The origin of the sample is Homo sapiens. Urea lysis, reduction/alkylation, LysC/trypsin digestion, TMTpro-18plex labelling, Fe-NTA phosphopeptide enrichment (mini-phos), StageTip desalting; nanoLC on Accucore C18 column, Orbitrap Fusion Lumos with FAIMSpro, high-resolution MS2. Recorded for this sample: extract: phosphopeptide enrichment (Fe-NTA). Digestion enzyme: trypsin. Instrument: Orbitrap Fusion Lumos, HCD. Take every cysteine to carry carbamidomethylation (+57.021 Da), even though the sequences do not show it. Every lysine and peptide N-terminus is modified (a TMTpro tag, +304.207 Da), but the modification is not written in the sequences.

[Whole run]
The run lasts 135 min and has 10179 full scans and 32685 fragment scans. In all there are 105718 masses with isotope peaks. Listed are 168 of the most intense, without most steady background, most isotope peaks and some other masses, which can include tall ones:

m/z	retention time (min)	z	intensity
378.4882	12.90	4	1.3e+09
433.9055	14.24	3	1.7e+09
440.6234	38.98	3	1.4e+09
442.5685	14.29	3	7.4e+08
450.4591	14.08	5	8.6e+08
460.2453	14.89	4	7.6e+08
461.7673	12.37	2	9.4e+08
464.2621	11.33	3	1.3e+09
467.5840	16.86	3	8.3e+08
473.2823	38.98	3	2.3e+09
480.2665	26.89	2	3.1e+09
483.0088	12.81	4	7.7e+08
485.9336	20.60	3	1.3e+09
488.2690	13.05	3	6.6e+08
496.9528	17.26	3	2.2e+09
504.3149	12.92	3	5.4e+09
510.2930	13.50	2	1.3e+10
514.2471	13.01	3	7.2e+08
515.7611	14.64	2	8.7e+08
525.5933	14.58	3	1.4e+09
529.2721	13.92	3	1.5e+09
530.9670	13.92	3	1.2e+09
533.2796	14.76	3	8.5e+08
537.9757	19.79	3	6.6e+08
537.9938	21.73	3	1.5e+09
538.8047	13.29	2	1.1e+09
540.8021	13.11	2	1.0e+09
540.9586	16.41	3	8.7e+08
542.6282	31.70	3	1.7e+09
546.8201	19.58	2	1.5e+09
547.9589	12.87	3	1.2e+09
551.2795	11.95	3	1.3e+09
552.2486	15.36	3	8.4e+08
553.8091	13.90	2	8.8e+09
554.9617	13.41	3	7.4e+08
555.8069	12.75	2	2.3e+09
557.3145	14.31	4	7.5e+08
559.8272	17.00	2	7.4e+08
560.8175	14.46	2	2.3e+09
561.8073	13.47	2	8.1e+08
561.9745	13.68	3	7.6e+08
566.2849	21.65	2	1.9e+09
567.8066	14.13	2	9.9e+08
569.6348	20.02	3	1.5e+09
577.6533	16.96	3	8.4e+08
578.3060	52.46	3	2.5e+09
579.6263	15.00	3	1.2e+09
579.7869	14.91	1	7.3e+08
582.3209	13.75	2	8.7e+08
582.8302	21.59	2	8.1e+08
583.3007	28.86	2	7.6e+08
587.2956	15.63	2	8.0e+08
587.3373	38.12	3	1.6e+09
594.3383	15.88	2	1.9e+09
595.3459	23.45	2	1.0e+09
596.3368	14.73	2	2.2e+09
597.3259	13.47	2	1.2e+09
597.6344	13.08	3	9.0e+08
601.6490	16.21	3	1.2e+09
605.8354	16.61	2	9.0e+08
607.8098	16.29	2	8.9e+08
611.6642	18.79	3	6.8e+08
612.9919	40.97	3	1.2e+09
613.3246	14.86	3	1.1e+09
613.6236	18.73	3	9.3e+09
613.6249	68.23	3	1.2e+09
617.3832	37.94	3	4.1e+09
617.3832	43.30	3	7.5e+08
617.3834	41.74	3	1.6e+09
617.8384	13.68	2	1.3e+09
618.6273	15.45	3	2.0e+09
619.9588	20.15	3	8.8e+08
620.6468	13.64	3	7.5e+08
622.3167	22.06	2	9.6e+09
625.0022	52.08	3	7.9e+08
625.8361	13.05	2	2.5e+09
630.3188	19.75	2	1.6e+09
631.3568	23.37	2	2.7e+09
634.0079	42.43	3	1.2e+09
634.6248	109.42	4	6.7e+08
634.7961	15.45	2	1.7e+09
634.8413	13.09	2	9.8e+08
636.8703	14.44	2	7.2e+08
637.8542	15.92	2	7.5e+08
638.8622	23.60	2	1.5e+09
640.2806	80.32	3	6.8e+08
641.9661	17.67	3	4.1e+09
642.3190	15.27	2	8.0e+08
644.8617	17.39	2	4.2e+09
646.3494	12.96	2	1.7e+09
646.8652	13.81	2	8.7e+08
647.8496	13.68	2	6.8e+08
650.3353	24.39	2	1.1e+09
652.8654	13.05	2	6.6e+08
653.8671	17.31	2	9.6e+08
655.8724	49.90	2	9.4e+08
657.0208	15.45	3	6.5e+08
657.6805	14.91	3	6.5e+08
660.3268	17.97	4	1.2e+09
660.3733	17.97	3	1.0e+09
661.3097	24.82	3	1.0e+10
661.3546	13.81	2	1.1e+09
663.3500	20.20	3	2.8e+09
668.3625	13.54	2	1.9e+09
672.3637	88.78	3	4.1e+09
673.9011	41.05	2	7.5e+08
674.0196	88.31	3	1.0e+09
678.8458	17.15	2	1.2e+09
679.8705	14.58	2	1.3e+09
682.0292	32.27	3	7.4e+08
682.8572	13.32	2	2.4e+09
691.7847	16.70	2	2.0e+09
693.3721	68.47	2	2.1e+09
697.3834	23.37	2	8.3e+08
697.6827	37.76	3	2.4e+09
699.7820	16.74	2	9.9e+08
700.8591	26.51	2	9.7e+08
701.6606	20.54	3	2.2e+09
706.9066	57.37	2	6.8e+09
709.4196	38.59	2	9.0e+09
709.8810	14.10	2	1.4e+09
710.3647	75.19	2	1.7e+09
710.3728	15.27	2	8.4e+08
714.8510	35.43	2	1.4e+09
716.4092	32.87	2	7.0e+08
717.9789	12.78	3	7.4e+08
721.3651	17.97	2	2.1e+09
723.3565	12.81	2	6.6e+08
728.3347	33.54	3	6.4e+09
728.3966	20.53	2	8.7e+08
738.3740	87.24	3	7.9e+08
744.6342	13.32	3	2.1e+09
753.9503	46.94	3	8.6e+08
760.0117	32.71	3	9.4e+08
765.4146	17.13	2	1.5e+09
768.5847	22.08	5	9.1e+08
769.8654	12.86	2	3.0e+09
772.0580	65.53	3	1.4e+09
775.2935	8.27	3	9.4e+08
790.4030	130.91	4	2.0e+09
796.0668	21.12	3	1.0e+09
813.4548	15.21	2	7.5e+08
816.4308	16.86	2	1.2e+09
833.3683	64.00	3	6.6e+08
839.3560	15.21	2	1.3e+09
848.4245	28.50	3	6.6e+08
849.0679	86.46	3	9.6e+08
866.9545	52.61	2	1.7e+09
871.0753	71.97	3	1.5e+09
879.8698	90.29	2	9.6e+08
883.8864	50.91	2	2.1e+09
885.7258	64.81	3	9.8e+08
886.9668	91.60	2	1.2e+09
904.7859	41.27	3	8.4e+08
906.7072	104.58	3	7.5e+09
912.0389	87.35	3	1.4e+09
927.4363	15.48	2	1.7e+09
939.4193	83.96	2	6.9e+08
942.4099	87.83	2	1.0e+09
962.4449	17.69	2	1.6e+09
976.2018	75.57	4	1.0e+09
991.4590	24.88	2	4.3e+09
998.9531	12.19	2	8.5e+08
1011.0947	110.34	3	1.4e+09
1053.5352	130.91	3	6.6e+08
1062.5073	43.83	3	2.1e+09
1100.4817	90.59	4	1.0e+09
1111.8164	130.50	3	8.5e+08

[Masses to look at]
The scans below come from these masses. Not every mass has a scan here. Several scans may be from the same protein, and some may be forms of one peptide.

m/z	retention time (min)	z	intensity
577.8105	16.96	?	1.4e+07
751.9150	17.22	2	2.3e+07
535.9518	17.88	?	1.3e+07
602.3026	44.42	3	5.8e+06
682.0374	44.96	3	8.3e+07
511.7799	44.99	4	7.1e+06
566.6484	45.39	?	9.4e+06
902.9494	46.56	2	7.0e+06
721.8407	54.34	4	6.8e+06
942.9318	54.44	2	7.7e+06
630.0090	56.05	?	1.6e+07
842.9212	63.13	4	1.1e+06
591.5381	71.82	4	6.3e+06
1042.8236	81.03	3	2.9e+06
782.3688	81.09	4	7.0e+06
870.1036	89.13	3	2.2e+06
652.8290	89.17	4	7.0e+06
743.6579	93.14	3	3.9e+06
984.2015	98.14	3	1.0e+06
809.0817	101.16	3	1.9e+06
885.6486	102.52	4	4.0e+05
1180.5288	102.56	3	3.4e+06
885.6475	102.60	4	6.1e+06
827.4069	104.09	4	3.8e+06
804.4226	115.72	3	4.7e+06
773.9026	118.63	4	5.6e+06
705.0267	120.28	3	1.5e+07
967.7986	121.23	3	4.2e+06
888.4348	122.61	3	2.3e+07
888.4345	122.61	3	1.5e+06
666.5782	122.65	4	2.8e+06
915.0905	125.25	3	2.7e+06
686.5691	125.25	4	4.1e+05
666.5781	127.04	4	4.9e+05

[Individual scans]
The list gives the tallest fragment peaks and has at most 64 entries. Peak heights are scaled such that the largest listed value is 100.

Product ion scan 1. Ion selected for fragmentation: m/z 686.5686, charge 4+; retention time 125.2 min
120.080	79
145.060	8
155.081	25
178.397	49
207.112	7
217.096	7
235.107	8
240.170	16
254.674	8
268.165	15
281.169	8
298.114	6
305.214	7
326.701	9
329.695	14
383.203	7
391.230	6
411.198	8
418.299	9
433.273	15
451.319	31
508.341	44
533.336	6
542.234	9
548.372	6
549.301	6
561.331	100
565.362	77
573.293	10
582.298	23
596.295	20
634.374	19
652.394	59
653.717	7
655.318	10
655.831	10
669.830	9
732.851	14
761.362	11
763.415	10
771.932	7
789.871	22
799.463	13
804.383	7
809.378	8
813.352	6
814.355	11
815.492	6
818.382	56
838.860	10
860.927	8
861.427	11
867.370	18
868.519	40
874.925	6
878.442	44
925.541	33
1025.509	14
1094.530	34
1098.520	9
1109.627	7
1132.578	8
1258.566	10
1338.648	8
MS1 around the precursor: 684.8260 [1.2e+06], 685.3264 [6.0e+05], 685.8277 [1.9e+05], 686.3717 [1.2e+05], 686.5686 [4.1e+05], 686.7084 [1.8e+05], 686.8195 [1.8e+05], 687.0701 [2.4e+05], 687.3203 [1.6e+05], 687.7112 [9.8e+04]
Assignment: LTDEDFS[Phospho]PFGS[Phospho]GGGLFSGGK
Estimated confidence: 99%
Protein: WASH complex subunit 2A (WASHC2A, Q641Q2) (or a close relative)
Interpreted peaks: 120.080: F immonium | 565.362: y3 | 652.394: y4 | 508.341: y2 | 878.442: b5 | 1094.530: b7-H3PO4 | 451.319: y1 | 634.374: b3 | 1025.509: b6 | 799.463: y5 | 763.415: b4 | 418.299: b1 | 326.701: y4++ | 254.674: y2++ | 1338.648: b9-H3PO4 | 305.214: cleaved tag | 391.230: y5-H2O++

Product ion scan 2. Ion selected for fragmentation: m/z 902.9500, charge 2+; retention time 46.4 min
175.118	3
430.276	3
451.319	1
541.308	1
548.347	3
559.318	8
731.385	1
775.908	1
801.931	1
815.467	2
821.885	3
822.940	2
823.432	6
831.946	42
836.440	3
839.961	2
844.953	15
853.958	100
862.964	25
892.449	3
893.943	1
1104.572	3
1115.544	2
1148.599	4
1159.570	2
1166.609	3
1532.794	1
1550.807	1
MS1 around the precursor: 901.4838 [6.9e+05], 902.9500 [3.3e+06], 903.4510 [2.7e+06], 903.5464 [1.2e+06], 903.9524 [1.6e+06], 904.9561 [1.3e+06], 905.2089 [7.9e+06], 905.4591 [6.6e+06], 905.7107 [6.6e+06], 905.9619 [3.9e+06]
Assignment: SRPTS[Phospho]FADELAAR
Estimated confidence: 75%
Not ruled out: SRPT[Phospho]SFADELAAR - 25%
These differ only in where the modification sits.
Protein: WASH complex subunit 2A (WASHC2A, Q641Q2) (or a close relative)
Interpreted peaks for the first candidate: 853.958: prec-H3PO4++ | 559.318: y5 | 1148.599: b8-H3PO4 | 175.118: y1 | 892.449: y8 | 430.276: y4 | 548.347: b2 | 1159.570: y11-H3PO4 | 815.467: b5-H3PO4 | 541.308: y5-H2O | 893.943: prec-H2O++ | 1532.794: b12-H3PO4 | 731.385: b11-H3PO4++

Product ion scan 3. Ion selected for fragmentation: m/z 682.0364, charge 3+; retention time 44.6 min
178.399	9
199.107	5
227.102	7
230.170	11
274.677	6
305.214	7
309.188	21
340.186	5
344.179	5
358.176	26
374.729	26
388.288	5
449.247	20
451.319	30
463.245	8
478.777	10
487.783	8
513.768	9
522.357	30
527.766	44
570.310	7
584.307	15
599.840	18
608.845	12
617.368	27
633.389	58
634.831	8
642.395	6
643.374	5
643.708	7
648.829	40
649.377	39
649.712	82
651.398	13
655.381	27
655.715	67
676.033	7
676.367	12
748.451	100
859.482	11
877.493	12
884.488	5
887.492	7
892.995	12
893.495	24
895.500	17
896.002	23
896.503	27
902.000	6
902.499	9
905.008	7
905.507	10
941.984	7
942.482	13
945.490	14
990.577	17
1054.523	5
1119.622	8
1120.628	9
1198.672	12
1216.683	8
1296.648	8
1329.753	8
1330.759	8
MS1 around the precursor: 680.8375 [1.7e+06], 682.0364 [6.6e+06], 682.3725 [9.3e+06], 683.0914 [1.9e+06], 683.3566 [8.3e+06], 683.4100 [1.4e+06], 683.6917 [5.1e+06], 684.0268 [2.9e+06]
Assignment: SRS[Phospho]PLELEPEAK
Estimated confidence: 95%
Protein: DNA damage-binding protein 2 (DDB2, Q92466)
Interpreted peaks: 748.451: y4 | 649.712: prec-H3PO4+++ isotope | 633.389: y3-H2O | 527.766: b6++ | 648.829: b8++ | 649.377: prec-H3PO4+++ | 451.319: y1 | 522.357: y2 | 617.368: b3-H3PO4 | 374.729: y4++ | 358.176: b3++ | 309.188: b3-H3PO4++ | 599.840: b8-H3PO4++ | 990.577: y6 | 584.307: b7++ | 651.398: y3 | 877.493: y5 | 1198.672: b8-H3PO4 | 676.367: prec-NH3+++ | 859.482: y5-H2O | 478.777: b6-H3PO4++ | 1120.628: y7 isotope | 1296.648: b8 | 1330.759: y9 isotope | 463.245: b5++ | 1329.753: y9 | 1119.622: y7 | 305.214: cleaved tag | 227.102: int. EP | 676.033: prec-H2O+++ | 274.677: b2++ | 199.107: int. EP-CO | 340.186: int. PLE | 1054.523: b6

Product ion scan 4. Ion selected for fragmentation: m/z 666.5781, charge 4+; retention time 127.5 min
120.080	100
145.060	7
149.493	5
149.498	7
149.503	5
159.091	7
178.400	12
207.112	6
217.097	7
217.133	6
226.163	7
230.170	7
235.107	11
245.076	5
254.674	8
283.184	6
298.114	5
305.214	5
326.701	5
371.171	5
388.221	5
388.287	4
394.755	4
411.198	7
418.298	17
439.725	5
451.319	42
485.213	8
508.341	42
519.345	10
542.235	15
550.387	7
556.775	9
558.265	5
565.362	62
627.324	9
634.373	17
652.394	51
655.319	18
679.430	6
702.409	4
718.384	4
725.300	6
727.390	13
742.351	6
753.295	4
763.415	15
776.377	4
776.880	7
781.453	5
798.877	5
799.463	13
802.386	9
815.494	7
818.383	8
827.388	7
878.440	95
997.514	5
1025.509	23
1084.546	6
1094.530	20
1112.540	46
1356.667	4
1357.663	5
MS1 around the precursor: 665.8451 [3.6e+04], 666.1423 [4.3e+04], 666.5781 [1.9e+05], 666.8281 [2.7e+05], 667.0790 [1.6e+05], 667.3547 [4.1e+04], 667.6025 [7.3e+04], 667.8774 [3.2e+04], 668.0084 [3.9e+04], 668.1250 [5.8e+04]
Against scan 1, the neutral mass is about 79.96 Da lighter. The peaks in common include that scan's b6, y1, y2, y2++, y3, y4, y4++ and y5.
Assignment: LTDEDFSPFGS[Phospho]GGGLFSGGK
Estimated confidence: 99%
Protein: WASH complex subunit 2A (WASHC2A, Q641Q2) (or a close relative)
Interpreted peaks: 120.080: F immonium | 878.440: b5 | 565.362: y3 | 652.394: y4 | 1112.540: b7 | 508.341: y2 | 451.319: y1 | 1025.509: b6 | 1094.530: b7-H2O | 418.298: b1 | 634.373: b3 | 763.415: b4 | 727.390: y13-H3PO4++ | 799.463: y5 | 235.107: int. FS | 519.345: b2 | 254.674: y2++ | 145.060: int. SG | 226.163: y1++ | 217.097: int. FS-H2O | 776.880: y13++ isotope | 283.184: y3++ | 207.112: int. FS-CO | 1084.546: a7 | 305.214: cleaved tag | 997.514: a6 | 245.076: int. DE | 781.453: y5-H2O | 326.701: y4++ | 1357.663: b9 isotope | 1356.667: b9 | 776.377: y13++

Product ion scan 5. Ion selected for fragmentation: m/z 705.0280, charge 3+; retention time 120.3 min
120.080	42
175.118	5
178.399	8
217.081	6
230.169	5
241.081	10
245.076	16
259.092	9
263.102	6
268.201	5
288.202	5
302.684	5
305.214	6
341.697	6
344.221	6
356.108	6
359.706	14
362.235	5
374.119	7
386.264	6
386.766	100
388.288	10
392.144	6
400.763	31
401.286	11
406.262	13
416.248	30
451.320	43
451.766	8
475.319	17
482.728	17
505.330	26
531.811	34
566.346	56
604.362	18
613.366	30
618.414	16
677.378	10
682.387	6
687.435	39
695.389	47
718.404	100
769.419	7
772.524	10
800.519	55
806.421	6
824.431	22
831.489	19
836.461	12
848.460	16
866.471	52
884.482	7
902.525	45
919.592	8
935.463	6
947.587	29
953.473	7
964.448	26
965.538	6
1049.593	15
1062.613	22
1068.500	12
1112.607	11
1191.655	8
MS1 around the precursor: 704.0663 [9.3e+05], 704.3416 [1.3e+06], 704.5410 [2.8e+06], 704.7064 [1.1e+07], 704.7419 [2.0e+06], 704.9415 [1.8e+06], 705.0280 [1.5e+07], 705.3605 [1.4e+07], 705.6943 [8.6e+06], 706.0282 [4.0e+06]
Assignment: TVLS[Phospho]LFDEEEDK
Estimated confidence: 99%
Protein: WASH complex subunit 2A (WASHC2A, Q641Q2) (or a close relative)
Interpreted peaks: 566.346: y2 | 800.519: b5-H3PO4 | 695.389: y3 | 451.320: y1 | 120.080: F immonium | 687.435: b4-H3PO4 | 947.587: b6-H3PO4 | 505.330: b2 | 824.431: y4 | 1062.613: b7-H3PO4 | 618.414: b3 | 406.262: b1 | 1068.500: y6 | 677.378: y3-H2O | 1191.655: b8-H3PO4 | 374.119: int. DEE | 953.473: y5 | 356.108: int. DEE-H2O | 305.214: cleaved tag | 806.421: y4-H2O | 392.144: int. FDE | 935.463: y5-H2O

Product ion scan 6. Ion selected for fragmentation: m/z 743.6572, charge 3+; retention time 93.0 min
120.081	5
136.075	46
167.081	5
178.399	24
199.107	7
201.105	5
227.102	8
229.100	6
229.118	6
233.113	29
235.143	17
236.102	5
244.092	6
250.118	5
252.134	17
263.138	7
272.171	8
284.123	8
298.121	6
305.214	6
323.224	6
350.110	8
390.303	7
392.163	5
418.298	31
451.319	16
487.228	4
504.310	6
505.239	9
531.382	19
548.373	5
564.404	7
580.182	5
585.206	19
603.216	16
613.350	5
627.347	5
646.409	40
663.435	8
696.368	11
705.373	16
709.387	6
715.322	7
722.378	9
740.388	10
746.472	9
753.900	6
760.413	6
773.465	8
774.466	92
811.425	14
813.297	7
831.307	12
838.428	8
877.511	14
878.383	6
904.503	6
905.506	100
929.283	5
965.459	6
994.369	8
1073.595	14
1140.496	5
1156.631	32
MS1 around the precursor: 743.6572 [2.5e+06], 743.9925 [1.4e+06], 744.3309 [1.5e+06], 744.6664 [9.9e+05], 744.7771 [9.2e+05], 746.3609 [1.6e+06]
Assignment: ILDQMPAT[Phospho]PSS[Phospho]PMYVD
Estimated confidence: 75%
Not ruled out: ILDQMPAT[Phospho]PS[Phospho]SPMYVD - 15%; ILDQMPATPS[Phospho]S[Phospho]PMYVD - 5%
These differ only in where the modification sits.
Protein: Dual specificity mitogen-activated protein kinase kinase 4 (MAP2K4, P45985)
Interpreted peaks for the first candidate: 905.506: b5 | 774.466: b4 | 136.075: Y immonium | 646.409: b3 | 1156.631: b8-H3PO4 | 418.298: b1 | 233.113: y2 | 531.382: b2 | 235.143: int. YV-CO | 877.511: a5 | 1073.595: b7 | 746.472: a4 | 350.110: int. PAT[Phospho] | 263.138: int. YV | 390.303: a1 | 229.100: int. MP | 305.214: cleaved tag | 229.118: int. LD | 244.092: int. DQ | 580.182: int. PSS[Phospho]PM | 392.163: int. PMY | 201.105: int. MP-CO

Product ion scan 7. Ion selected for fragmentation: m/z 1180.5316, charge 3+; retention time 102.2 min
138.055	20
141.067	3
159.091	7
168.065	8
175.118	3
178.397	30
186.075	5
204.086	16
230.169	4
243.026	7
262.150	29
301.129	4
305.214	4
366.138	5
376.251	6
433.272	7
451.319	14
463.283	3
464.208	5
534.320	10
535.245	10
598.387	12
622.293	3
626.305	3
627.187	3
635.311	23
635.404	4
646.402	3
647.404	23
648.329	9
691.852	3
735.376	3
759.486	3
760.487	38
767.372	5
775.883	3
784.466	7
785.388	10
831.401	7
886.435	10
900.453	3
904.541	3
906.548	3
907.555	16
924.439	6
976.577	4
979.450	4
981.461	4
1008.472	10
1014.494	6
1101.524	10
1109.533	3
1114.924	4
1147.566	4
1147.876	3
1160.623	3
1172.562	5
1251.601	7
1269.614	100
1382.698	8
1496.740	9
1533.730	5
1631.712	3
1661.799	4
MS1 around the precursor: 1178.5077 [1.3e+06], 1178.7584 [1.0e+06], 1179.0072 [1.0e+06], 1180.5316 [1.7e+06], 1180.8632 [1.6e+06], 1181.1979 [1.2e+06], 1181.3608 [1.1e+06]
Assignment: ASALLFS[Phospho]S[Phospho]DEEDQWNIPASQTHLASDSR
Estimated confidence: 99%
Protein: WASH complex subunit 2A (WASHC2A, Q641Q2) (or a close relative)
Interpreted peaks: 1269.614: y12 | 760.487: b5 | 262.150: y2 | 635.311: y12++ | 647.404: b4 | 907.555: b6 | 535.245: y5 | 785.388: y7 | 1101.524: y10 | 886.435: y8 | 534.320: b3 | 648.329: y6 | 1496.740: y14 | 1382.698: y13 | 1251.601: y12-H2O | 159.091: W immonium | 1014.494: y9 | 376.251: b1 | 767.372: y7-H2O | 1172.562: y11 | 464.208: y4 | 305.214: cleaved tag | 976.577: b7-H3PO4 | 301.129: int. WN | 622.293: int. PASQTH | 463.283: b2 | 626.305: y12-H2O++ | 1631.712: b12-H3PO4 | 691.852: y13++ | 175.118: y1 | 1147.876: prec-H3PO4+++

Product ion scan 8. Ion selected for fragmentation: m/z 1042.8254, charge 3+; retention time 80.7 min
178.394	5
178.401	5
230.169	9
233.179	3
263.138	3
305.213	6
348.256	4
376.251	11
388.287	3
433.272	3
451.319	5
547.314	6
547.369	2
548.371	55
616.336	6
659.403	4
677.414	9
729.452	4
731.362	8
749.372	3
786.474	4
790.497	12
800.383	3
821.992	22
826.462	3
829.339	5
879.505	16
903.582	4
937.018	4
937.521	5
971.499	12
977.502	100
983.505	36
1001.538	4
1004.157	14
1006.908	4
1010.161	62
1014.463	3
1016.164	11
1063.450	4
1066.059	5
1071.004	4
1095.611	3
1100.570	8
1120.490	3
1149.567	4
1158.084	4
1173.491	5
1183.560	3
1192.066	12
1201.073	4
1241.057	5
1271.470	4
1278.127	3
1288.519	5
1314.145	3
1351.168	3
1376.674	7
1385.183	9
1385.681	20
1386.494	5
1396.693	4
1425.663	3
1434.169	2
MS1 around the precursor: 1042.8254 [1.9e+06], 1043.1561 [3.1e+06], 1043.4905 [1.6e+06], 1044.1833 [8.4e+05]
Assignment: AGNS[Phospho]DS[Phospho]EEDDANGRVELILEPK
Estimated confidence: 99%
Protein: WASH complex subunit 2A (WASHC2A, Q641Q2) (or a close relative)
Interpreted peaks: 1010.161: prec-H3PO4+++ | 548.371: y2 | 821.992: y12++ | 879.505: y13++ | 790.497: y4 | 376.251: b1 | 677.414: y3 | 1100.570: y17-H3PO4++ | 731.362: b5-H3PO4 | 616.336: b4-H3PO4 | 305.213: cleaved tag | 547.314: b3 | 829.339: b5 | 937.521: y14++ isotope | 1241.057: b20-H3PO4++ | 1386.494: b10-H3PO4 | 451.319: y1 | 1066.059: y16++ | 729.452: y10++ | 937.018: y14++ | 786.474: y11++ | 1063.450: b17-H3PO4++ | 348.256: a1 | 659.403: y3-H2O | 1006.908: b16-H3PO4++ | 1271.470: b9-H3PO4 | 1001.538: y15++ | 903.582: y5 | 1158.084: y18-H3PO4++ | 1149.567: y17++ | 433.272: b2

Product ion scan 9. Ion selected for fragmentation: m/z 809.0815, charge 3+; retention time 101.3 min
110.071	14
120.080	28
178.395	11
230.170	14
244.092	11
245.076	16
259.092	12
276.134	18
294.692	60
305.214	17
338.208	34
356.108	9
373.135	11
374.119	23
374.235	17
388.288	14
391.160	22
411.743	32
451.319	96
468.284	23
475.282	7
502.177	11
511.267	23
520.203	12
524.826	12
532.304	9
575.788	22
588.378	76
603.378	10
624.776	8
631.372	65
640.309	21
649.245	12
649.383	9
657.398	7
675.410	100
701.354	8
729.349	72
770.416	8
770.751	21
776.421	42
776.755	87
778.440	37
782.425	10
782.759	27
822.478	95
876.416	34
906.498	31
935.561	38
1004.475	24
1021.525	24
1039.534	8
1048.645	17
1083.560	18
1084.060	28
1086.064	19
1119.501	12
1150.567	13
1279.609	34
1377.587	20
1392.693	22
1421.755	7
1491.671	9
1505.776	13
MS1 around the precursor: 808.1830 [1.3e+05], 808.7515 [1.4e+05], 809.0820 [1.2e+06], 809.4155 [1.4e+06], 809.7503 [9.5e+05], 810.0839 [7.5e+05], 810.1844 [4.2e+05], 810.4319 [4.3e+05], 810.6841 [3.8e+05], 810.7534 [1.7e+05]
Assignment: S[Phospho]TGVFQDEELLFSHK
Estimated confidence: 99%
Protein: WASH complex subunit 2A (WASHC2A, Q641Q2) (or a close relative)
Interpreted peaks: 675.410: y3 | 451.319: y1 | 822.478: y4 | 776.755: prec-H3PO4+++ isotope | 588.378: y2 | 729.349: b4 | 631.372: b4-H3PO4 | 294.692: y2++ | 776.421: prec-H3PO4+++ | 935.561: y5 | 778.440: b5-H3PO4 | 876.416: b5 | 338.208: y3++ | 1279.609: b9-H3PO4 | 411.743: y4++ | 906.498: b6-H3PO4 | 120.080: F immonium | 1021.525: b7-H3PO4 | 1004.475: b6 | 468.284: y5++ | 374.119: int. DEE | 391.160: int. FQD | 1392.693: b10-H3PO4 | 1377.587: b9 | 276.134: int. FQ | 1048.645: y6 | 305.214: cleaved tag | 245.076: int. DE | 110.071: H immonium | 1505.776: b11-H3PO4 | 1150.567: b8-H3PO4 | 259.092: int. EE | 520.203: int. FQDE | 1119.501: b7 | 524.826: y6++ | 502.177: int. QDEE | 373.135: int. QDE | 244.092: int. QD | 532.304: b3-H3PO4 | 356.108: int. DEE-H2O | 701.354: a4 | 1421.755: y9 | 475.282: b2-H3PO4 | 657.398: y3-H2O

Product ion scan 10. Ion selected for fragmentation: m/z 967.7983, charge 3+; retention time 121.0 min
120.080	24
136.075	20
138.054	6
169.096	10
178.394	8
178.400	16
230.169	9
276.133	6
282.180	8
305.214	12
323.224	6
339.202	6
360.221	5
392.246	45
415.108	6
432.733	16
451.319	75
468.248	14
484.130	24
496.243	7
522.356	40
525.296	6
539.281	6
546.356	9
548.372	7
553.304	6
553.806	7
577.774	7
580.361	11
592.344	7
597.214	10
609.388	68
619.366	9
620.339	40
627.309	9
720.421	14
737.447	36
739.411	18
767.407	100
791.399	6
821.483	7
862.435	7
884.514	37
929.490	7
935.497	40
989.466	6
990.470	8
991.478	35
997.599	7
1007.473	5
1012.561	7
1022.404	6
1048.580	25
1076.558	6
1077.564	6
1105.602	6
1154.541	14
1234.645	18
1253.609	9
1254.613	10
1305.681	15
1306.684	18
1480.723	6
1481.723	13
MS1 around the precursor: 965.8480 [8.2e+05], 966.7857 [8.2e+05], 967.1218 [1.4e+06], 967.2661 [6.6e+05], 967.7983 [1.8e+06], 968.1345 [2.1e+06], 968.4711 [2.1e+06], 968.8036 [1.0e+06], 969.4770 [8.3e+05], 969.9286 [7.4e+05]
Assignment: SPMFPALGEASS[Phospho]DDDLFQSAK
Estimated confidence: 60%
Not ruled out: SPMFPALGEAS[Phospho]SDDDLFQSAK - 35%
These differ only in where the modification sits.
Protein: WASH complex subunit 2A (WASHC2A, Q641Q2) (or a close relative)
Interpreted peaks for the first candidate: 767.407: b4 | 451.319: y1 | 609.388: y3 | 392.246: b1 | 935.497: b6 | 620.339: b3 | 522.356: y2 | 884.514: y5 | 737.447: y4 | 1048.580: b7 | 120.080: F immonium | 1306.684: b10 isotope | 1234.645: b9 | 739.411: a4 | 1305.681: b10 | 720.421: y4-NH3 | 468.248: int. PALGE | 305.214: cleaved tag | 169.096: int. PA | 282.180: int. PAL | 997.599: y6 | 592.344: a3 | 276.133: int. FQ | 339.202: int. PALG | 539.281: int. PALGEA | 1105.602: b8 | 360.221: y4-H2O++

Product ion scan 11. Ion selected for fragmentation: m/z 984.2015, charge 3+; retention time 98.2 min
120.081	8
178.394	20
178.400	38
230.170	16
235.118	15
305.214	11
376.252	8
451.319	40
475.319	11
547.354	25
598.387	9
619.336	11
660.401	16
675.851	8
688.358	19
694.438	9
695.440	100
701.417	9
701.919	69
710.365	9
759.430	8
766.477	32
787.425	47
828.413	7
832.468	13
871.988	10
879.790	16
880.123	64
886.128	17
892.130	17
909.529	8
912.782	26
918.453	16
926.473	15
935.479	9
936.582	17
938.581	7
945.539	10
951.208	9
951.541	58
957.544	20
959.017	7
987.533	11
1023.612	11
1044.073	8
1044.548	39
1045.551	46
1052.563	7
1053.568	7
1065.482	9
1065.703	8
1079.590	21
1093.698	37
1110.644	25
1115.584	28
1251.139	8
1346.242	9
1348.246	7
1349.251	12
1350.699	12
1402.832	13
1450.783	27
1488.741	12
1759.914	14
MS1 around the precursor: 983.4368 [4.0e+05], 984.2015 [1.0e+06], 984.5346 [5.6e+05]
Assignment: GIWKPET[Phospho]PQDSSGLAPFK
Estimated confidence: 99%
Protein: WASH complex subunit 2A (WASHC2A, Q641Q2) (or a close relative)
Interpreted peaks: 695.440: y3 | 701.919: b7-H3PO4++ | 951.541: prec-H3PO4+++ | 451.319: y1 | 1093.698: b4 | 766.477: y4 | 1450.783: y11 | 547.354: b4++ | 1110.644: y8 | 1079.590: b15-H3PO4++ | 936.582: y6 | 660.401: b6++ | 1759.914: y14-H3PO4 | 1402.832: b7-H3PO4 | 475.319: b2 | 987.533: b13-H3PO4++ | 1023.612: y7 | 305.214: cleaved tag | 871.988: b10-H3PO4++ | 598.387: y2 | 1065.703: a4 | 1044.073: b14-H3PO4++ | 120.081: F immonium | 959.017: b12-H3PO4++

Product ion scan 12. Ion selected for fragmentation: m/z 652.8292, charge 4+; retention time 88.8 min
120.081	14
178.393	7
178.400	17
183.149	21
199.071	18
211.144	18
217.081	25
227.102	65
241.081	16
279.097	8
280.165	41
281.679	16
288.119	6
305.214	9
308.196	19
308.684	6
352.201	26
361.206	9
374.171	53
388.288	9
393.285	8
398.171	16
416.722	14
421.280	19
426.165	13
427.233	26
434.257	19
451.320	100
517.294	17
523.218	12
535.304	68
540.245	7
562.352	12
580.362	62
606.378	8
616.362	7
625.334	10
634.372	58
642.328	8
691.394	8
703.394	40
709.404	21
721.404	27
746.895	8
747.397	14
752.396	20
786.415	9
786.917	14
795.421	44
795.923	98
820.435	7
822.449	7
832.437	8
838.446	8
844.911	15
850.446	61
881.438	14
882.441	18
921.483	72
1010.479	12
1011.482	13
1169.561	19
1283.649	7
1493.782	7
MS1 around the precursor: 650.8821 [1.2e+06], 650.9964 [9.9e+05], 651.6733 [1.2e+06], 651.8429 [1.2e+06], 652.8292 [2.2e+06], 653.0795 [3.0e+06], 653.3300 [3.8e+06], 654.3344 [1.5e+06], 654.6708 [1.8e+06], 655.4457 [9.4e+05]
Assignment: ETVSEAPPLLFS[Phospho]DEEEK
Estimated confidence: 99%
Protein: WASH complex subunit 2A (WASHC2A, Q641Q2) (or a close relative)
Interpreted peaks: 451.320: y1 | 921.483: b6 | 535.304: b2 | 580.362: y2 | 850.446: b5 | 634.372: b3 | 795.421: y11-H3PO4++ | 703.394: b4-H2O | 721.404: b4 | 217.081: int. SE | 183.149: int. PL-CO | 709.404: y3 | 434.257: b1 | 308.196: int. PPL | 1169.561: y7-H3PO4 | 421.280: int. PPLL | 211.144: int. PL | 199.071: int. SE-H2O | 517.294: b2-H2O | 281.679: y2-H2O++ | 120.081: F immonium | 747.397: y10-H3PO4++ isotope | 562.352: y2-H2O | 305.214: cleaved tag | 838.446: y4 | 746.895: y10-H3PO4++ | 606.378: a3 | 832.437: b5-H2O | 691.394: y3-H2O | 822.449: a5 | 616.362: b3-H2O | 820.435: y4-H2O | 288.119: int. SEA

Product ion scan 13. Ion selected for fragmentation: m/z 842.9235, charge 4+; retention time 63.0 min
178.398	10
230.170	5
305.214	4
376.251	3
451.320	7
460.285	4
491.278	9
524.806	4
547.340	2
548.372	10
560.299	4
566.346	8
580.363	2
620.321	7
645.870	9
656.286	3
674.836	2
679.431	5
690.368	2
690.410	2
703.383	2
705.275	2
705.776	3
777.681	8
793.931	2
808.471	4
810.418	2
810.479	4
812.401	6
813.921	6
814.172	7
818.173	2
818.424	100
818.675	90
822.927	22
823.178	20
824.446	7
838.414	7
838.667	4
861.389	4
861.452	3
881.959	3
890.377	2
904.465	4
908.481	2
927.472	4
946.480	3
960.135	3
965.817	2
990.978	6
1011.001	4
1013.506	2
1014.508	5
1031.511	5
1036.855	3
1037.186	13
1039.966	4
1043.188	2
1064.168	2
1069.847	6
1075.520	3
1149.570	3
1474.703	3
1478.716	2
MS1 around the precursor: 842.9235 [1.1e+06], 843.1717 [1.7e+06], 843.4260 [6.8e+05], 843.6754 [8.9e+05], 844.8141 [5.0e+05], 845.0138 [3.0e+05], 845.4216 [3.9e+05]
Assignment: ADS[Phospho]EKEEEDIEDIEENTRPK
Estimated confidence: 99%
Protein: WASH complex subunit 2A (WASHC2A, Q641Q2) (or a close relative)
Interpreted peaks: 818.424: prec-H3PO4++++ | 818.675: prec-H3PO4++++ isotope | 548.372: y2 | 645.870: y8++ | 491.278: b2 | 824.446: y11++ | 838.414: prec-H2O++++ | 451.320: y1 | 812.401: b9-H3PO4++ | 990.978: b12-H3PO4++ | 904.465: y17+++ | 1011.001: y14++ | 1039.966: b12++ | 838.667: prec-NH3++++ | 861.389: b9++ | 524.806: y6++ | 560.299: b3-H3PO4 | 460.285: y5++ | 305.214: cleaved tag | 946.480: y13++ | 881.959: y12++ | 1075.520: y15++ | 960.135: y18+++ | 861.452: y16+++ | 376.251: b1 | 703.383: y9++ | 674.836: b6++ | 690.368: b7-H3PO4++

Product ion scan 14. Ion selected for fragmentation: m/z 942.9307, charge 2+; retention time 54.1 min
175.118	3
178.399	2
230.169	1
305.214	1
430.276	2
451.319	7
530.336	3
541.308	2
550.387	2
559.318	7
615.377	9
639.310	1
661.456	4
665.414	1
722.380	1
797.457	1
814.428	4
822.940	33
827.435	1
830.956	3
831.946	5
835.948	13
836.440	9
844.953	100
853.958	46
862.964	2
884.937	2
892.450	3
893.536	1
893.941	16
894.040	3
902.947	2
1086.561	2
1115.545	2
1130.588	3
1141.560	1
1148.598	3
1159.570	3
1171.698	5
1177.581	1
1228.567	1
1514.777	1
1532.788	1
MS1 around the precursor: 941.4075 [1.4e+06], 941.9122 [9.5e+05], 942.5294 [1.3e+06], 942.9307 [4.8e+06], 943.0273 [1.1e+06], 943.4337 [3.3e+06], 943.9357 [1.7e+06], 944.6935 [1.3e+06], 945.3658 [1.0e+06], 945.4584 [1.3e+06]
Assignment: S[Phospho]RPTS[Phospho]FADELAAR
Estimated confidence: 70%
Not ruled out: S[Phospho]RPT[Phospho]SFADELAAR - 20%
These differ only in where the modification sits.
Protein: WASH complex subunit 2A (WASHC2A, Q641Q2) (or a close relative)
Interpreted peaks for the first candidate: 893.941: prec-H3PO4++ | 559.318: y5 | 175.118: y1 | 1159.570: y11-H3PO4 | 530.336: b2-H3PO4 | 892.450: y8 | 430.276: y4 | 541.308: y5-H2O | 305.214: cleaved tag | 1228.567: b8-H3PO4

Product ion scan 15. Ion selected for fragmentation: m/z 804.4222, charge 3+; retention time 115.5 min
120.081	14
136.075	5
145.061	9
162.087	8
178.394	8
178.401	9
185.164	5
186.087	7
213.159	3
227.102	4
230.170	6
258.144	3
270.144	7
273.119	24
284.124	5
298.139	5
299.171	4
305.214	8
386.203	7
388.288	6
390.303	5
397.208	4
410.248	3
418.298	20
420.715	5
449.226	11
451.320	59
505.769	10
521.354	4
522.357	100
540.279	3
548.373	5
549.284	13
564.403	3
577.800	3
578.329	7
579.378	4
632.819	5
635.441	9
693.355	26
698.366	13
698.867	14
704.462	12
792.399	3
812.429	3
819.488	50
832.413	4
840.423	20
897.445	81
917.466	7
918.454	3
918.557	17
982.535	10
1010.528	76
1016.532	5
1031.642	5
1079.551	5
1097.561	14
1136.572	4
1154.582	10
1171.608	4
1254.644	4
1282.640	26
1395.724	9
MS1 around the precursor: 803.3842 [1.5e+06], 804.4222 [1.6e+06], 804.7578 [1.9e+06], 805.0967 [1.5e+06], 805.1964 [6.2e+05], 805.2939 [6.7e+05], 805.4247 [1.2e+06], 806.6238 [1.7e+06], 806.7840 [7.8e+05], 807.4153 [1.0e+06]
Assignment: LCDFGISGQLVDS[Phospho]IAK
Estimated confidence: 99%
Protein: Dual specificity mitogen-activated protein kinase kinase 4 (MAP2K4, P45985)
Interpreted peaks: 522.357: y2 | 897.445: b5 | 1010.528: b6 | 451.320: y1 | 819.488: y5-H3PO4 | 1282.640: b9 | 693.355: b3 | 273.119: int. SGQ | 840.423: b4 | 418.298: b1 | 918.557: y6-H3PO4 | 1097.561: b7 | 120.081: F immonium | 704.462: y4-H3PO4 | 1154.582: b8 | 982.535: a6 | 1395.724: b10 | 635.441: y3 | 145.061: int. SG | 305.214: cleaved tag | 186.087: int. GQ | 386.203: int. ISGQ | 917.466: y5 | 578.329: b2 | 185.164: int. LV-CO | 1079.551: b7-H2O | 1031.642: y7-H3PO4 | 390.303: a1 | 1016.532: y6 | 1136.572: b8-H2O | 299.171: int. GQL | 1254.644: a9 | 410.248: y5-H3PO4++ | 213.159: int. LV | 258.144: int. GIS | 812.429: a4

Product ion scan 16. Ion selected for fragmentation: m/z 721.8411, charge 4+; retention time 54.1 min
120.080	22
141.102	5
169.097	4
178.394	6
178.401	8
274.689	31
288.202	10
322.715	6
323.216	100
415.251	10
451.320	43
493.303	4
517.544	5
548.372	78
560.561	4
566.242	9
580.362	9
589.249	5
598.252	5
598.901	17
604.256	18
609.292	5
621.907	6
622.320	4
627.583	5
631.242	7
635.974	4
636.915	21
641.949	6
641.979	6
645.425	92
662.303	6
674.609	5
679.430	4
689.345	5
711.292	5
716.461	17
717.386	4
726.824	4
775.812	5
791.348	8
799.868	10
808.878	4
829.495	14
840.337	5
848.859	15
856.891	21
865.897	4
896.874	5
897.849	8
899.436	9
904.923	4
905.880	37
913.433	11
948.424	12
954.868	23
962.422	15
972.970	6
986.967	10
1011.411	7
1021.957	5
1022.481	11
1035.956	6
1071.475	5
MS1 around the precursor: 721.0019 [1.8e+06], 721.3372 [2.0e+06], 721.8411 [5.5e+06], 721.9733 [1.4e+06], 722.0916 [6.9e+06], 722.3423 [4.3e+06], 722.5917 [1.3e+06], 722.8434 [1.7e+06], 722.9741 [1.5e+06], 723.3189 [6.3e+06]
Assignment: ERRT[Phospho]PS[Phospho]DDEEDNLFAPPK
Estimated confidence: 99%
Protein: WASH complex subunit 2A (WASHC2A, Q641Q2) (or a close relative)
Interpreted peaks: 323.216: y3++ | 645.425: y3 | 548.372: y2 | 451.320: y1 | 905.880: b12-H3PO4++ | 274.689: y2++ | 954.868: b12++ | 120.080: F immonium | 636.915: b12+++ | 716.461: y4 | 598.901: b11+++ | 848.859: b11-H3PO4++ | 962.422: b13-H3PO4++ | 829.495: b4-H3PO4 | 415.251: b4-H3PO4++ | 791.348: b10-H3PO4++ | 897.849: b11++ | 1011.411: b13++ | 1035.956: b14-H3PO4++ | 662.303: b8-H3PO4++ | 141.102: int. AP-CO | 517.544: b9+++ | 1071.475: b15-H3PO4++ | 711.292: b8++ | 775.812: b9++ | 840.337: b10++ | 674.609: b13+++ | 169.097: int. AP | 560.561: b10+++ | 726.824: b9-H3PO4++

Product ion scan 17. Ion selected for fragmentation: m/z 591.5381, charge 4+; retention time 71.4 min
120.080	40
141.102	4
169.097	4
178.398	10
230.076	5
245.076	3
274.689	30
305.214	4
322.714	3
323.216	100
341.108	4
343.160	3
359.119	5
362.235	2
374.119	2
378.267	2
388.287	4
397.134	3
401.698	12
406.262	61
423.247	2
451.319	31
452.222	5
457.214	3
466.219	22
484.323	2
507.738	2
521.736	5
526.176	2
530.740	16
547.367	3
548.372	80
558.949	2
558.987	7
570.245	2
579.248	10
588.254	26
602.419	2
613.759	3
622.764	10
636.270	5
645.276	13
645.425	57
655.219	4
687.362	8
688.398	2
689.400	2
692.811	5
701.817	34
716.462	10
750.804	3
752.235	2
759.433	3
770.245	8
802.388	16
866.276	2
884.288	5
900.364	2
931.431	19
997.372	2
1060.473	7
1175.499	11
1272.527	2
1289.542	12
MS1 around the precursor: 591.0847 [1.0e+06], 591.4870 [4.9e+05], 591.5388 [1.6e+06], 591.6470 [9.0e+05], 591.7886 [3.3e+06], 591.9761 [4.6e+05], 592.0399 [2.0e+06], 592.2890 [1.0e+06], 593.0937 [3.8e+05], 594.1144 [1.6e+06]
Relative to scan 16, this peptide measures about 521.21 Da lighter. The peaks in common include scan 16's y1, y2, y2++, y3, y3++ and y4.
Assignment: TPS[Phospho]DDEEDNLFAPPK
Estimated confidence: 95%
Not ruled out: T[Phospho]PSDDEEDNLFAPPK - 5%
These differ only in where the modification sits.
Protein: WASH complex subunit 2A (WASHC2A, Q641Q2) (or a close relative)
Interpreted peaks for the first candidate: 323.216: y3++ | 548.372: y2 | 406.262: b1 | 645.425: y3 | 120.080: F immonium | 451.319: y1 | 274.689: y2++ | 931.431: b6-H3PO4 | 802.388: b5-H3PO4 | 1289.542: b9-H3PO4 | 1175.499: b8-H3PO4 | 716.462: y4 | 687.362: b4-H3PO4 | 1060.473: b7-H3PO4 | 230.076: int. DN | 359.119: int. EDN | 341.108: int. EDN-H2O | 141.102: int. AP-CO | 305.214: cleaved tag | 169.097: int. AP | 245.076: int. DE | 343.160: int. DNL | 374.119: int. DEE | 378.267: a1 | 900.364: b5

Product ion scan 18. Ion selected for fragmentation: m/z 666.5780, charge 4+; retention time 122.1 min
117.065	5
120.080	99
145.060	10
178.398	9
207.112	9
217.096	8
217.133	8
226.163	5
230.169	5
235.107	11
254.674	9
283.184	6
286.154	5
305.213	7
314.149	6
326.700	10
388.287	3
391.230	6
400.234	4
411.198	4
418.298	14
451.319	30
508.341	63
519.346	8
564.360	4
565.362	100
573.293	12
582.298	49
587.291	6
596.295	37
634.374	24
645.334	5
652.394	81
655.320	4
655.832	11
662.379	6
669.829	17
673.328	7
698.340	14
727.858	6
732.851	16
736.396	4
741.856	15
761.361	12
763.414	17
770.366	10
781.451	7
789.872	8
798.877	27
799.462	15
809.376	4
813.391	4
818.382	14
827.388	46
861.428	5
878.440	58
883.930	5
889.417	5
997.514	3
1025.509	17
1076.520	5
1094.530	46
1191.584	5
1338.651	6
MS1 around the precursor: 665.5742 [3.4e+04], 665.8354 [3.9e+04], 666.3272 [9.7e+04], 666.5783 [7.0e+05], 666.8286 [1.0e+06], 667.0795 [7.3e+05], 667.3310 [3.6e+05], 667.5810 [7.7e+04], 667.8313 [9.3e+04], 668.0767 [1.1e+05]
Same precursor as scan 4, but 5 min earlier. A modification may sit on another residue here, which would move the fragments between the two sites. Recurring here: that scan's y1++, y2, y2++, y3, y3++, y4, y4++ and y5.
Assignment: LTDEDFS[Phospho]PFGSGGGLFSGGK
Estimated confidence: 99%
Protein: WASH complex subunit 2A (WASHC2A, Q641Q2) (or a close relative)
Interpreted peaks: 565.362: y3 | 120.080: F immonium | 652.394: y4 | 508.341: y2 | 878.440: b5 | 1094.530: b7-H3PO4 | 451.319: y1 | 634.374: b3 | 763.414: b4 | 1025.509: b6 | 799.462: y5 | 418.298: b1 | 235.107: int. FS | 145.060: int. GS | 326.700: y4++ | 207.112: int. FS-CO | 254.674: y2++ | 217.096: int. FS-H2O | 519.346: b2 | 305.213: cleaved tag | 781.451: y5-H2O | 391.230: y5-H2O++ | 1338.651: b9-H3PO4 | 283.184: y3++ | 117.065: int. GS-CO | 1191.584: b8-H3PO4 | 226.163: y1++ | 736.396: y13++ | 400.234: y5++ | 997.514: a6

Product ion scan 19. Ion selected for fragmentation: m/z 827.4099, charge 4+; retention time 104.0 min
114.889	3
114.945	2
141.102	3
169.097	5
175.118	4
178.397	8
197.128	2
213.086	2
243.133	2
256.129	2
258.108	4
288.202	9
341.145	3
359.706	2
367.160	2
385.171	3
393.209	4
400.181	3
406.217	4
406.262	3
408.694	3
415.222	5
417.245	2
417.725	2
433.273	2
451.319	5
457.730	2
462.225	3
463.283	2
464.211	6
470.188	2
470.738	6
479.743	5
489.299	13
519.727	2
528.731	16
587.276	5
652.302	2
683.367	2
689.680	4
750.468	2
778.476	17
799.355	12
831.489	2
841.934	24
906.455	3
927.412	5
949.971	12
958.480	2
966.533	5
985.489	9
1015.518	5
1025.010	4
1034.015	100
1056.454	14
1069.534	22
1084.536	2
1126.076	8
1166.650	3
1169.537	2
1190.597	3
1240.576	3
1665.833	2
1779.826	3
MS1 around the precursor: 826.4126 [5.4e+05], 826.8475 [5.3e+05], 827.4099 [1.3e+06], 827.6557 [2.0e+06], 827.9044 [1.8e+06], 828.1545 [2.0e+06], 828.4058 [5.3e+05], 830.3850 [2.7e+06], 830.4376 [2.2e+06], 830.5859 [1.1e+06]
Assignment: TT[Phospho]PDQELAPASEPVWERPWSVEEIR
Estimated confidence: 98%
Protein: WASH complex subunit 2A (WASHC2A, Q641Q2)
Interpreted peaks: 1034.015: y17++ | 841.934: y13++ | 1069.534: y18++ | 1056.454: b6 | 489.299: b2-H3PO4 | 949.971: y15++ | 799.355: b4 | 985.489: y16++ | 288.202: y2 | 1126.076: y19++ | 587.276: b2 | 1015.518: y8 | 169.097: int. AP | 927.412: b5 | 1025.010: y17-H2O++ | 175.118: y1 | 258.108: int. QE | 689.680: y17+++ | 1240.576: b8 | 1190.597: y20++ | 906.455: y14++ | 141.102: int. AP-CO | 385.171: int. PASE | 341.145: int. PDQ | 406.262: b1 | 1665.833: y13-NH3 | 1169.537: b7 | 197.128: int. PV | 213.086: int. PD | 417.245: y3 | 958.480: b6-H3PO4 | 256.129: int. PAS | 470.188: int. PDQE | 243.133: int. EL

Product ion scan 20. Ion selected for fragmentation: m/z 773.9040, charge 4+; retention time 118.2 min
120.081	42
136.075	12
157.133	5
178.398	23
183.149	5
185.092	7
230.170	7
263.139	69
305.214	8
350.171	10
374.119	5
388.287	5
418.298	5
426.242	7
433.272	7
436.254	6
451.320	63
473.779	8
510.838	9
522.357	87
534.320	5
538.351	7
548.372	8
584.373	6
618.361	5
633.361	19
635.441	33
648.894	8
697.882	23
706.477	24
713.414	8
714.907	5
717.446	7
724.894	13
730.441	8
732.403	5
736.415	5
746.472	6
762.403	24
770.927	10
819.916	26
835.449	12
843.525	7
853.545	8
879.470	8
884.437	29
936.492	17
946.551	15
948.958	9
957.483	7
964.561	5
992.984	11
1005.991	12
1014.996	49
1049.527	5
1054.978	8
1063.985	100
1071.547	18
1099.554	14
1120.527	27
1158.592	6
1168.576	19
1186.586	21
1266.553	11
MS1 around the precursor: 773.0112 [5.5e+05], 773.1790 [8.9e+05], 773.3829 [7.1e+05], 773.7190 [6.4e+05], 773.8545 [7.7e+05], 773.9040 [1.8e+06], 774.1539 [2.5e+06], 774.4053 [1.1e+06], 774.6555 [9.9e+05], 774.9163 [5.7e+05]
Assignment: KTS[Phospho]LFEEDEEDDLFAIAK
Estimated confidence: 80%
Not ruled out: KT[Phospho]SLFEEDEEDDLFAIAK - 20%
These differ only in where the modification sits.
Protein: WASH complex subunit 2A (WASHC2A, Q641Q2)
Interpreted peaks for the first candidate: 1063.985: b12++ | 522.357: y2 | 451.320: y1 | 1014.996: b12-H3PO4++ | 120.081: F immonium | 635.441: y3 | 884.437: b9++ | 1120.527: b13++ | 819.916: b8++ | 706.477: y4 | 762.403: b7++ | 697.882: b6++ | 633.361: b5++ | 1071.547: b13-H3PO4++ | 835.449: b9-H3PO4++ | 770.927: b8-H3PO4++ | 948.958: b10++ | 510.838: b4-H3PO4++ | 648.894: b6-H3PO4++ | 1054.978: b12-H2O++ | 853.545: y5 | 305.214: cleaved tag | 713.414: b7-H3PO4++ | 957.483: b11-H3PO4++ | 584.373: b5-H3PO4++ | 374.119: int. EED

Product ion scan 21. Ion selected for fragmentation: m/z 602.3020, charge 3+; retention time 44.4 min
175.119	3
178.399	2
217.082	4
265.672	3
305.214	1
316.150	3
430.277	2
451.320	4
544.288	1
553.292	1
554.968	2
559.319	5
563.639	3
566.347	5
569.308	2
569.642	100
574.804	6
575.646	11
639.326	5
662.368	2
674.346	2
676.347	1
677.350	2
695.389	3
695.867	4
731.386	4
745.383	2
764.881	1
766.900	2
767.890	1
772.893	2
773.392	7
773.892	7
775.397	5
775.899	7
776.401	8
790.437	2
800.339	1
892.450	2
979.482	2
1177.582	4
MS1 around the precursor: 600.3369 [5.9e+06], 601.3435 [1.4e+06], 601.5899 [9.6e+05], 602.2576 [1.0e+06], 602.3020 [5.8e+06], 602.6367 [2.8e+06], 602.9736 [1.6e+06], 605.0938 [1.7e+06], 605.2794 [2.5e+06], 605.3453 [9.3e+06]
Assignment: S[Phospho]RPTSFADELAAR
Estimated confidence: 99%
Protein: WASH complex subunit 2A (WASHC2A, Q641Q2) (or a close relative)
Interpreted peaks: 569.642: prec-H3PO4+++ | 574.804: b8-H3PO4++ | 639.326: b9-H3PO4++ | 559.319: y5 | 1177.582: y11 | 695.867: b10-H3PO4++ | 731.386: b11-H3PO4++ | 175.119: y1 | 265.672: b2-H3PO4++ | 745.383: y7 | 430.277: y4 | 892.450: y8 | 979.482: y9 | 674.346: y6 | 766.900: b12-H3PO4++ | 305.214: cleaved tag

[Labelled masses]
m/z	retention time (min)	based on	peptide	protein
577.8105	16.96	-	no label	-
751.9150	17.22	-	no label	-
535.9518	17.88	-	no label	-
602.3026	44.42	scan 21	S[Phospho]RPTSFADELAAR	WASHC2A (or a close relative)
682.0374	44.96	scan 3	SRS[Phospho]PLELEPEAK	DDB2
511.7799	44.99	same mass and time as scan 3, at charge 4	SRS[Phospho]PLELEPEAK	DDB2
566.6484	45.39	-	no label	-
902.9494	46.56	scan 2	SRPTS[Phospho]FADELAAR (site uncertain)	WASHC2A (or a close relative)
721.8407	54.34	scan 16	ERRT[Phospho]PS[Phospho]DDEEDNLFAPPK	WASHC2A (or a close relative)
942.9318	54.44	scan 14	S[Phospho]RPTS[Phospho]FADELAAR (site uncertain)	WASHC2A (or a close relative)
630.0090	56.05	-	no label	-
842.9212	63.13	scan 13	ADS[Phospho]EKEEEDIEDIEENTRPK	WASHC2A (or a close relative)
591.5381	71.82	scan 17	TPS[Phospho]DDEEDNLFAPPK (site uncertain)	WASHC2A (or a close relative)
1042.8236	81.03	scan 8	AGNS[Phospho]DS[Phospho]EEDDANGRVELILEPK	WASHC2A (or a close relative)
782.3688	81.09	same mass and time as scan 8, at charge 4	AGNS[Phospho]DS[Phospho]EEDDANGRVELILEPK	WASHC2A (or a close relative)
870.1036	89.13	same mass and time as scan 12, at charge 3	ETVSEAPPLLFS[Phospho]DEEEK	WASHC2A (or a close relative)
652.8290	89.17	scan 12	ETVSEAPPLLFS[Phospho]DEEEK	WASHC2A (or a close relative)
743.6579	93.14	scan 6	ILDQMPAT[Phospho]PSS[Phospho]PMYVD (site uncertain)	MAP2K4
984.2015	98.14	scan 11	GIWKPET[Phospho]PQDSSGLAPFK	WASHC2A (or a close relative)
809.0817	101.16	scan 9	S[Phospho]TGVFQDEELLFSHK	WASHC2A (or a close relative)
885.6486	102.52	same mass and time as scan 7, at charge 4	ASALLFS[Phospho]S[Phospho]DEEDQWNIPASQTHLASDSR	WASHC2A (or a close relative)
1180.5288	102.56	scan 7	ASALLFS[Phospho]S[Phospho]DEEDQWNIPASQTHLASDSR	WASHC2A (or a close relative)
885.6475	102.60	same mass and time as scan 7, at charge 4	ASALLFS[Phospho]S[Phospho]DEEDQWNIPASQTHLASDSR	WASHC2A (or a close relative)
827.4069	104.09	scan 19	TT[Phospho]PDQELAPASEPVWERPWSVEEIR	WASHC2A
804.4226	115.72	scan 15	LCDFGISGQLVDS[Phospho]IAK	MAP2K4
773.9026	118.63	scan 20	KTS[Phospho]LFEEDEEDDLFAIAK (site uncertain)	WASHC2A
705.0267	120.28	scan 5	TVLS[Phospho]LFDEEEDK	WASHC2A (or a close relative)
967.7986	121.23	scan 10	SPMFPALGEASS[Phospho]DDDLFQSAK (site uncertain)	WASHC2A (or a close relative)
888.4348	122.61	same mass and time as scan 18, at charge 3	LTDEDFS[Phospho]PFGSGGGLFSGGK	WASHC2A (or a close relative)
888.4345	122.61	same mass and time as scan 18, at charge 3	LTDEDFS[Phospho]PFGSGGGLFSGGK	WASHC2A (or a close relative)
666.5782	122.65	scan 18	LTDEDFS[Phospho]PFGSGGGLFSGGK	WASHC2A (or a close relative)
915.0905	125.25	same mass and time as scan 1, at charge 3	LTDEDFS[Phospho]PFGS[Phospho]GGGLFSGGK	WASHC2A (or a close relative)
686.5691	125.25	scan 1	LTDEDFS[Phospho]PFGS[Phospho]GGGLFSGGK	WASHC2A (or a close relative)
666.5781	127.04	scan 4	LTDEDFSPFGS[Phospho]GGGLFSGGK	WASHC2A (or a close relative)

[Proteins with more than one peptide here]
- Scans 1, 2, 4, 5, 7, 8, 9, 10, 11, 12, 13, 14, 16, 17, 18, 19, 20 and 21: 14 peptides of WASH complex subunit 2A (WASHC2A, Q641Q2). These scans cover residues 5-29, 155-176, 263-282, 284-296, 328-365, 613-640, 661-678, 717-733, 799-810, 836-850, 929-946 and 1169-1189 of its 1341 residues. 12 of the peptides could also come from a close relative.
- Scans 6 and 15: 2 peptides of Dual specificity mitogen-activated protein kinase kinase 4 (MAP2K4, P45985). These scans cover residues 245-260 and 384-399 of its 399 residues.